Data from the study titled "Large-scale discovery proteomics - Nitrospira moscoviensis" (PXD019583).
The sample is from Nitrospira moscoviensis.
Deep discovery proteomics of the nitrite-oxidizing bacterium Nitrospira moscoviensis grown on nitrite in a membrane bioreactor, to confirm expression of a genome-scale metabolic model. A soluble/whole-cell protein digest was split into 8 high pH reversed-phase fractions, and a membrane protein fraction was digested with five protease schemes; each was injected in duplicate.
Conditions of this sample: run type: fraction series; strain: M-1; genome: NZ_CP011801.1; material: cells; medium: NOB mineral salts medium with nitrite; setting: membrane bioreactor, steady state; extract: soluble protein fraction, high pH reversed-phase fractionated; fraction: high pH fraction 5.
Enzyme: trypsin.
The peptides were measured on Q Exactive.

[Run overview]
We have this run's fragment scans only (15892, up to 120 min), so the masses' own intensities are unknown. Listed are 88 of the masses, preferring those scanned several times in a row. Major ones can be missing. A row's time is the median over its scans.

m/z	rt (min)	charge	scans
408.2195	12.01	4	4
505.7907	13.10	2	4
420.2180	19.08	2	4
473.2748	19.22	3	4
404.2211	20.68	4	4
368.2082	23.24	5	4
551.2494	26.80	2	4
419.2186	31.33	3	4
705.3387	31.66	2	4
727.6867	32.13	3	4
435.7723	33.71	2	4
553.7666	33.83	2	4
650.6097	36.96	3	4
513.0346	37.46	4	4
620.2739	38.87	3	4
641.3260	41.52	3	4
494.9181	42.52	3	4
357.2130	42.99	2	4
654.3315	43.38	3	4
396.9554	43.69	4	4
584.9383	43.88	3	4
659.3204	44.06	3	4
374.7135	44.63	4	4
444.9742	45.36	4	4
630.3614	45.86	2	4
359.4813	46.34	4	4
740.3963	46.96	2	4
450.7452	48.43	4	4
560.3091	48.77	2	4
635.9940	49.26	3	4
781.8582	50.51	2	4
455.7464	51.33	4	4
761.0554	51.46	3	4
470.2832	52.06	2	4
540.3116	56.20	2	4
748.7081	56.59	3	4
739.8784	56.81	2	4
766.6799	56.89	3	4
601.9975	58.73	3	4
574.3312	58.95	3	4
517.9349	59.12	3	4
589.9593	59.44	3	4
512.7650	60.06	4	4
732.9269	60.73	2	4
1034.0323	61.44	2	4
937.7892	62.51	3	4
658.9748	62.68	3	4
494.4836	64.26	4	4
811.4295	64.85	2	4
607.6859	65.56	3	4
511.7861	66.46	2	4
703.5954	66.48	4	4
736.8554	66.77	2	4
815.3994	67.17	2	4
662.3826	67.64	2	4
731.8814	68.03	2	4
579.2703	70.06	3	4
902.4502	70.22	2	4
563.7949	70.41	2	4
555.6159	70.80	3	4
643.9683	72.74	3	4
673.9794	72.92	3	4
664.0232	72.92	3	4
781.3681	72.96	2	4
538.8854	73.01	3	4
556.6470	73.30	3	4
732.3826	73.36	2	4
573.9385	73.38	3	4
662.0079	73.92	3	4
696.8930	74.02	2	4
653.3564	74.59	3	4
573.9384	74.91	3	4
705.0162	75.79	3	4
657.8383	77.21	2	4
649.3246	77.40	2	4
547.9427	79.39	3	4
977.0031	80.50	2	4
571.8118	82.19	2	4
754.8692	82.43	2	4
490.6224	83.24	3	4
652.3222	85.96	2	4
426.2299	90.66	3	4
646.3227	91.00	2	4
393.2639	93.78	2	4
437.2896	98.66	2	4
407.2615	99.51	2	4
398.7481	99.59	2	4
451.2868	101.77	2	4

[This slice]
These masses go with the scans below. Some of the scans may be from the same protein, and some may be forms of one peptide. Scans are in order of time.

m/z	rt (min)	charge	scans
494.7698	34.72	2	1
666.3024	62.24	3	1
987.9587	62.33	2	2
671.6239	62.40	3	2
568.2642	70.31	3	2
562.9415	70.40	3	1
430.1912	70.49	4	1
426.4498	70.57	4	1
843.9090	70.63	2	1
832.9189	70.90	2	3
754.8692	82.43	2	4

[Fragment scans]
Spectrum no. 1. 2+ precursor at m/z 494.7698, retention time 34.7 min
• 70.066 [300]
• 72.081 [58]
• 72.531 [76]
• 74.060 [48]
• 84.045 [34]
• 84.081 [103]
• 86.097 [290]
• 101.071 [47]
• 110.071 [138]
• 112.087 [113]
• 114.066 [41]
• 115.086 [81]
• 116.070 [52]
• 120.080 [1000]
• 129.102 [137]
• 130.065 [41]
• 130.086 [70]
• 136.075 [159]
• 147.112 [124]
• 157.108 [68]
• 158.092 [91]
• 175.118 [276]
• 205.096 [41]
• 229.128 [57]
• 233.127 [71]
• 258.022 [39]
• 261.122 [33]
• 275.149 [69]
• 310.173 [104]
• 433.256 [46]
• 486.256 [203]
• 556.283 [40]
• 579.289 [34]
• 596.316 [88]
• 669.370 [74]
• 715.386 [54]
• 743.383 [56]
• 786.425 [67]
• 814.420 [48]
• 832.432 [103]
Marked peaks:
- 86.10: imm. L/I
- 112.09: imm. R-17
- 120.08: imm. F
- 136.08: imm. Y
- 157.11: y1-18
- 158.09: y1-17
- 175.12: y1
- 229.13: y2-17
- 433.26: b3
- 486.26: precursor-17^2+
- 556.28: y4
- 579.29: b4-17
- 596.32: b4
- 669.37: y5
- 715.39: a5
- 743.38: b5
- 786.43: a6
- 814.42: b6
- 832.43: y6
Hits:
#1 RYLYFAR (99%)

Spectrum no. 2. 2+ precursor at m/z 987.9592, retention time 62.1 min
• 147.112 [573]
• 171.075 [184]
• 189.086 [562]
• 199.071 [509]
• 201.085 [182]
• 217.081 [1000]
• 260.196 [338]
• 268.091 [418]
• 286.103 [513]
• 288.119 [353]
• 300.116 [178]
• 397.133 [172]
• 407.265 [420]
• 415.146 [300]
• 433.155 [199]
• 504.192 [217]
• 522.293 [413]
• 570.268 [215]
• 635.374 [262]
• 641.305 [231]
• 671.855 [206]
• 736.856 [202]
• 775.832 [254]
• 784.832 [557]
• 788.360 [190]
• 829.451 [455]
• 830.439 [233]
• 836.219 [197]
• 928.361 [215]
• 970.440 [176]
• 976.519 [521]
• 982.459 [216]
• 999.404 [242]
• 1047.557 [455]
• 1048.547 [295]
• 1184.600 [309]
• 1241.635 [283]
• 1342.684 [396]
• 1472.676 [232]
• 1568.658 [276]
Marked peaks:
- 147.11: y1
- 189.09: a2
- 199.07: b2-18
- 201.09: internal-EA
- 217.08: b2
- 260.20: y2
- 286.10: b3-18
- 288.12: internal-SEA
- 407.27: y3
- 415.15: b4-18
- 433.16: b4
- 504.19: b5
- 522.29: y4
- 635.37: y5
- 775.83: b15-18^2+
- 784.83: b15^2+
- 829.45: y7
- 928.36: b9
- 976.52: y8
- 999.40: b10
- 1047.56: y9
- 1241.64: y11
- 1342.68: y12
- 1568.66: b15
Hits:
#1 DTSEAETGHAFGHLDFLK (99%)

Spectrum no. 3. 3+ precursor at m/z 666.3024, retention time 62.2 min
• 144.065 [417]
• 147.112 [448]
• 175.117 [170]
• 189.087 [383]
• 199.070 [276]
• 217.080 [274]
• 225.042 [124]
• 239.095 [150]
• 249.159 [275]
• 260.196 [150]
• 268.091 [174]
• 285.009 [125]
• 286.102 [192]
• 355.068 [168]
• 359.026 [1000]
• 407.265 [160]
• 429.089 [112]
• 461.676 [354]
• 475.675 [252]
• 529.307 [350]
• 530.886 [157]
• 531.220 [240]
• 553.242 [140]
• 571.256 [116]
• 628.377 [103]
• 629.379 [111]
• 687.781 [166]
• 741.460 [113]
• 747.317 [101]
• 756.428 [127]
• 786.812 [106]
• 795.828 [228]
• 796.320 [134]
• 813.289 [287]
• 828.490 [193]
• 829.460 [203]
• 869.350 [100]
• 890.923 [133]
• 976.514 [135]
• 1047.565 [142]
Marked peaks:
- 147.11: y1
- 189.09: a2
- 199.07: b2-18
- 217.08: b2
- 260.20: y2
- 286.10: b3-18
- 407.27: y3
- 475.68: b9^2+
- 786.81: b15-18^2+
- 795.83: b15^2+
- 813.29: b8
- 829.46: y7
- 869.35: b16^2+
- 890.92: y16^2+
- 976.51: y8
- 1047.57: y9
Hits:
#1 DTSEAETGHAFGHLDFLK + a sodium ion in place of a proton (+21.982 Da) (site open) (40%)

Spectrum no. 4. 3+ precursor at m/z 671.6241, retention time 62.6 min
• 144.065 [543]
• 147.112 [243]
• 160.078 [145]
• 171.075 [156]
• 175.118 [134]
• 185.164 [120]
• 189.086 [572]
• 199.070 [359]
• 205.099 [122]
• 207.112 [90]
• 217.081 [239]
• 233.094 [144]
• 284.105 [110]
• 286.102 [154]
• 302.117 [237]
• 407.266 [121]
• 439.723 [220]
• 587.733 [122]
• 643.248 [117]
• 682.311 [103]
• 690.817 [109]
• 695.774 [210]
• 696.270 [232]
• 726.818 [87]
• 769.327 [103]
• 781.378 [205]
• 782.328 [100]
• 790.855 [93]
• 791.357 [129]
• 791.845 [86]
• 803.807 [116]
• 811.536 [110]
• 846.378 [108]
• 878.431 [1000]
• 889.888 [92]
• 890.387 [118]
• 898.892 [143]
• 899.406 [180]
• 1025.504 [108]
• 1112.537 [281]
Marked peaks:
- 147.11: y1
- 189.09: a2
- 199.07: b2-18
- 217.08: b2
- 286.10: b3-18
- 407.27: y3
- 682.31: y12-17^2+
- 690.82: y12^2+
- 790.86: y14^2+
- 791.36: y14^2+ iso1
- 803.81: b15^2+
- 846.38: y15-18^2+
- 889.89: y16-18^2+
- 890.39: y16-17^2+
- 898.89: y16^2+
Hits:
#1 DTSEAETGHAFGHLDFLK with a calcium ion in place of two protons (+37.947 Da) (unlocalised) (40%)

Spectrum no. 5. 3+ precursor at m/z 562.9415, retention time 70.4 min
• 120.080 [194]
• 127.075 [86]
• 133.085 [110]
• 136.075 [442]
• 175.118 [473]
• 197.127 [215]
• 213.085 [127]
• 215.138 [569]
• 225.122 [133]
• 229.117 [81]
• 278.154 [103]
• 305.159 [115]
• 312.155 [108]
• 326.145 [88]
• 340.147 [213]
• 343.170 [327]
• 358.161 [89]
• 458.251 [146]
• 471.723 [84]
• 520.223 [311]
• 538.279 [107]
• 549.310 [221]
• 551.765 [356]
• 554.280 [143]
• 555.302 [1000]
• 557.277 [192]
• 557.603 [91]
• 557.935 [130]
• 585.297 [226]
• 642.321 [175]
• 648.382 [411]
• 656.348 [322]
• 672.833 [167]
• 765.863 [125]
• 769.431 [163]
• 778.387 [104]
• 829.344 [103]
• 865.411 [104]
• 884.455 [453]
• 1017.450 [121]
Marked peaks:
- 120.08: imm. F
- 136.08: imm. Y
- 175.12: y1
- 229.12: internal-DI
- 305.16: y2-17
- 326.15: b3-17
- 340.15: internal-DIE-18
- 343.17: b3
- 358.16: internal-DIE
- 520.22: b9^2+
- 549.31: y5
- 551.77: y10^2+
- 557.28: precursor-17^3+
- 585.30: b5
- 642.32: b6
- 648.38: y6
- 672.83: y12^2+
- 765.86: y14^2+
- 865.41: y8-17
Hits:
#1 RADIEGYPDVGGLFR with a sodium ion in place of a proton (+21.982 Da); the site is not settled (90%)

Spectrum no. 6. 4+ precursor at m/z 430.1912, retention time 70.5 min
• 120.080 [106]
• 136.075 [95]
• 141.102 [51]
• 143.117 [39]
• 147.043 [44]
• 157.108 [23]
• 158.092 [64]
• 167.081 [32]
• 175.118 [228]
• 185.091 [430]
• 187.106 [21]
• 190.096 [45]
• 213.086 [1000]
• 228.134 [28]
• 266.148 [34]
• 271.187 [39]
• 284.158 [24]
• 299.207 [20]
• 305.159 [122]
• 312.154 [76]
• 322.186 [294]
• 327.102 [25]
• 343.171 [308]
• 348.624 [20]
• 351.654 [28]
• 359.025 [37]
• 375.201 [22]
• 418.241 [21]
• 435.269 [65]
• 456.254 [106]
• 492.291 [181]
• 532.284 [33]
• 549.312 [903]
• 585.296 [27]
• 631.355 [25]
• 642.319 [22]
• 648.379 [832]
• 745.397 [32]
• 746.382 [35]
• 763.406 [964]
Marked peaks: nothing assigned
Hits: no reliable match

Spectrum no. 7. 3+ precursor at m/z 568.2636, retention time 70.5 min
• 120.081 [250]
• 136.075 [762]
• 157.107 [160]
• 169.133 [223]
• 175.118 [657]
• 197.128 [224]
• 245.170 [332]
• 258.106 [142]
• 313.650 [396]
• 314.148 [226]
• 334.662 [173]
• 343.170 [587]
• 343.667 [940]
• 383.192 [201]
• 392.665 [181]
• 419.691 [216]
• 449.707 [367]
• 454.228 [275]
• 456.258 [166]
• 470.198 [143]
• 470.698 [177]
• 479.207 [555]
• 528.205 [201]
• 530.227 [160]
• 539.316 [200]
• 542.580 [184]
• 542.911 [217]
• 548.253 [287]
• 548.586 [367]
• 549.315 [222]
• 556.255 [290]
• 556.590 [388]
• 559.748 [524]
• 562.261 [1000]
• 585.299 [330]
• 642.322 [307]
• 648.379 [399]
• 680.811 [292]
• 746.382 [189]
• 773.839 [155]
Against scan 5, the neutral mass is about 15.97 Da heavier. The peaks in common include scan 5's b3, b5, b6, y1, y5 and y6. Shifted by that mass, divided by the ion's charge: that scan's b9^2+ to 528.21, y10^2+ to 559.75, y12^2+ to 680.81, y14^2+ to 773.84.
Marked peaks:
- 120.08: imm. F
- 136.08: imm. Y
- 157.11: y1-18
- 175.12: y1
- 343.17: b3
- 392.67: y7-17^2+
- 449.71: y8^2+
- 456.26: b4
- 528.21: b9^2+
- 549.32: y5
- 559.75: y10^2+
- 562.26: precursor-18^3+
- 585.30: b5
- 642.32: b6
- 648.38: y6
- 680.81: y12^2+
- 773.84: y14^2+
Hits:
#1 RADIEGYPDVGGLFR with a calcium ion in place of two protons (+37.947 Da) (unlocalised) (90%)

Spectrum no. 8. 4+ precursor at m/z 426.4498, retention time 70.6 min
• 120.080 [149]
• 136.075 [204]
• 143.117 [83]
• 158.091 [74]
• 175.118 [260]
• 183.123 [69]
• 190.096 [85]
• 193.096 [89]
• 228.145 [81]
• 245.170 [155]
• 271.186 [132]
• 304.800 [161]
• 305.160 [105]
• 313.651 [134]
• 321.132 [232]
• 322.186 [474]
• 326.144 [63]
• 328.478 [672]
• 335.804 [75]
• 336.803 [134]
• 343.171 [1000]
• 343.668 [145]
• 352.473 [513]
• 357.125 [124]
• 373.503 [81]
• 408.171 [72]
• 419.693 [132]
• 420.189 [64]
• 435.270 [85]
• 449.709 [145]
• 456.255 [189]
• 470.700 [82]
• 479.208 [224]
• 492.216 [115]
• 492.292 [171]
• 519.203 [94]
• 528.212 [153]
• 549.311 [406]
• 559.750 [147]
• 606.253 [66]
The same neutral mass as scan 7, in a different charge state and at about the same time. The peaks in common include scan 7's b3, b4, b9^2+, y1, y5, y8^2+ and y10^2+.
Marked peaks:
- 120.08: imm. F
- 136.08: imm. Y
- 158.09: y1-17
- 175.12: y1
- 228.15: b2
- 305.16: y2-17
- 322.19: y2
- 326.14: b3-17
- 343.17: b3
- 435.27: y3
- 449.71: y8^2+
- 456.26: b4
- 492.29: y4
- 519.20: b9-18^2+
- 528.21: b9^2+
- 549.31: y5
- 559.75: y10^2+
- 606.25: b11^2+
Hits:
#1 RADIEGYPDVGGLFR plus a calcium ion in place of two protons (+37.947 Da), site not determined (90%)

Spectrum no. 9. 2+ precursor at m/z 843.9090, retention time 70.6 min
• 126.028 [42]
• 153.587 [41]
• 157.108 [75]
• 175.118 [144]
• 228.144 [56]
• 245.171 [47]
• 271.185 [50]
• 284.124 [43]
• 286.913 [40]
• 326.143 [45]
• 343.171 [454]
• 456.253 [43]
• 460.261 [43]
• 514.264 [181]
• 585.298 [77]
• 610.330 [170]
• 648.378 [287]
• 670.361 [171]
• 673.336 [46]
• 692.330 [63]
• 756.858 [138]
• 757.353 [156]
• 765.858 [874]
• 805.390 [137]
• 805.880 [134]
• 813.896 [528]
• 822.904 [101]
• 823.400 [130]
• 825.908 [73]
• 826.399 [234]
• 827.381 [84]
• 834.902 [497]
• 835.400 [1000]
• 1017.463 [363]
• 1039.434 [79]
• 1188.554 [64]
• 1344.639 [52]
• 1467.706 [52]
Same neutral mass as scan 5, in a different charge state and at about the same time. The peaks in common include scan 5's b3, b5, y1, y6 and y14^2+.
Marked peaks:
- 157.11: y1-18
- 175.12: y1
- 228.14: b2
- 326.14: b3-17
- 343.17: b3
- 456.25: b4
- 585.30: b5
- 648.38: y6
- 756.86: b14^2+
- 757.35: y14-17^2+
- 765.86: y14^2+
- 805.39: b7
- 834.90: precursor-18^2+
- 835.40: precursor-17^2+
- 1039.43: b9
- 1344.64: y12
Hits:
#1 RADIEGYPDVGGLFR + a sodium ion in place of a proton (+21.982 Da) (site open) (90%)

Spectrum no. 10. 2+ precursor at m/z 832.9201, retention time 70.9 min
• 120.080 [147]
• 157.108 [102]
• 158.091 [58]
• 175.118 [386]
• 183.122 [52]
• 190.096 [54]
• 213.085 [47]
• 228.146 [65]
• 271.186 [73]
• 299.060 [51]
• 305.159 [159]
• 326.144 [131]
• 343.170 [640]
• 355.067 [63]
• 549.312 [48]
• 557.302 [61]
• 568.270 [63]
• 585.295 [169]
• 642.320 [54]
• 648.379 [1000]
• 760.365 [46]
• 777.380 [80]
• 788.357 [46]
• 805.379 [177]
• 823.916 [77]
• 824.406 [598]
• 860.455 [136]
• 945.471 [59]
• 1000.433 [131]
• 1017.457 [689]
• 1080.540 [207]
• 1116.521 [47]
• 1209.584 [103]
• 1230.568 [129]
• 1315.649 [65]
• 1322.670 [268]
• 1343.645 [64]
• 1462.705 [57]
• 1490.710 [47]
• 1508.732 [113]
Against scan 5, the neutral mass is about 21.98 Da lighter. Recurring here: that scan's b3, b5, b6, y1, y5 and y6.
Marked peaks:
- 120.08: imm. F
- 157.11: y1-18
- 158.09: y1-17
- 175.12: y1
- 213.09: internal-PD
- 228.15: b2
- 305.16: y2-17
- 326.14: b3-17
- 343.17: b3
- 549.31: y5
- 557.30: a5
- 568.27: b5-17
- 585.30: b5
- 642.32: b6
- 648.38: y6
- 777.38: a7
- 788.36: b7-17
- 805.38: b7
- 823.92: precursor-18^2+
- 824.41: precursor-17^2+
- 860.46: y8
- 1000.43: b9-17
- 1017.46: b9
- 1080.54: y10
- 1116.52: b10
- 1209.58: y11
- 1230.57: b12
- 1315.65: a13
- 1322.67: y12
- 1343.65: b13
- 1490.71: b14
- 1508.73: y14
Hits:
#1 RADIEGYPDVGGLFR (99%)

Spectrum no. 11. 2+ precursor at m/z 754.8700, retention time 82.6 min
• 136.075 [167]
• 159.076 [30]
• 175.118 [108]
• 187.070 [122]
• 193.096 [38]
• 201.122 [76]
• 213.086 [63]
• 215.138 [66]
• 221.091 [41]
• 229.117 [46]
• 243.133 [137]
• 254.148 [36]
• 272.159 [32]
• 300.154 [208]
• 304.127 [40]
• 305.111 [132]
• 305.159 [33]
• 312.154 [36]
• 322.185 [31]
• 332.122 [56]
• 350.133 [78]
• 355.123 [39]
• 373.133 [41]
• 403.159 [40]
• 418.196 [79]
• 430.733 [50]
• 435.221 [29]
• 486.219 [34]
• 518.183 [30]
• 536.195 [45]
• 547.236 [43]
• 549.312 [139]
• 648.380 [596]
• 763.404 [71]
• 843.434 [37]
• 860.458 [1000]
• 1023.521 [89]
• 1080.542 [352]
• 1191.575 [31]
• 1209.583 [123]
Compared with scan 10, this peptide measures about 156.10 Da lighter. The peaks in common include scan 10's y1, y5, y6, y8, y10 and y11. Shifted by that mass: that scan's b3 to 187.07 (b2 here), b6 to 486.22 (b5 here).
Marked peaks:
- 136.08: imm. Y
- 159.08: a2
- 175.12: y1
- 187.07: b2
- 193.10: internal-GY-28
- 201.12: internal-DI-28
- 213.09: internal-PD
- 215.14: internal-IE-28
- 221.09: internal-GY
- 229.12: internal-DI
- 243.13: internal-IE
- 272.16: a3
- 300.15: b3
- 305.16: y2-17
- 312.15: internal-PDV
- 322.19: y2
- 332.12: internal-EGY-18
- 350.13: internal-EGY
- 430.73: y8^2+
- 486.22: b5
- 549.31: y5
- 648.38: y6
- 763.40: y7
- 843.43: y8-17
- 860.46: y8
- 1023.52: y9
- 1080.54: y10
- 1191.58: y11-18
- 1209.58: y11
Hits:
#1 ADIEGYPDVGGLFR (99%)

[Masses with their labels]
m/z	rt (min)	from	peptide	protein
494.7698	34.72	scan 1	RYLYFAR	rbr
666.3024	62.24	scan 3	DTSEAETGHAFGHLDFLK + a sodium ion in place of a proton (+21.982 Da) (site open) (only a guess)	rbr, if the peptide is right
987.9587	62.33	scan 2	DTSEAETGHAFGHLDFLK	rbr
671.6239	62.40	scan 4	DTSEAETGHAFGHLDFLK with a calcium ion in place of two protons (+37.947 Da); the site is not settled (only a guess)	rbr, if the peptide is right
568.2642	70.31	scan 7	RADIEGYPDVGGLFR plus a calcium ion in place of two protons (+37.947 Da), site not determined	rbr
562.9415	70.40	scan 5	RADIEGYPDVGGLFR plus a sodium ion in place of a proton (+21.982 Da), site not determined	rbr
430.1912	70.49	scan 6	unknown	-
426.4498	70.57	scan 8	RADIEGYPDVGGLFR + a calcium ion in place of two protons (+37.947 Da) (site open)	rbr
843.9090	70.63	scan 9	RADIEGYPDVGGLFR, carrying a sodium ion in place of a proton (+21.982 Da) at an undetermined site	rbr
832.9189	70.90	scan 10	RADIEGYPDVGGLFR	rbr
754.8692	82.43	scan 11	ADIEGYPDVGGLFR	rbr

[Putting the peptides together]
- Scans 1, 2, 5, 7, 8, 9, 10 and 11: 4 peptides of Rubrerythrin (rbr, A0A0K2GJA4). These scans cover residues 27-66 of its 141 residues. Scans 3 and 4 may belong here too.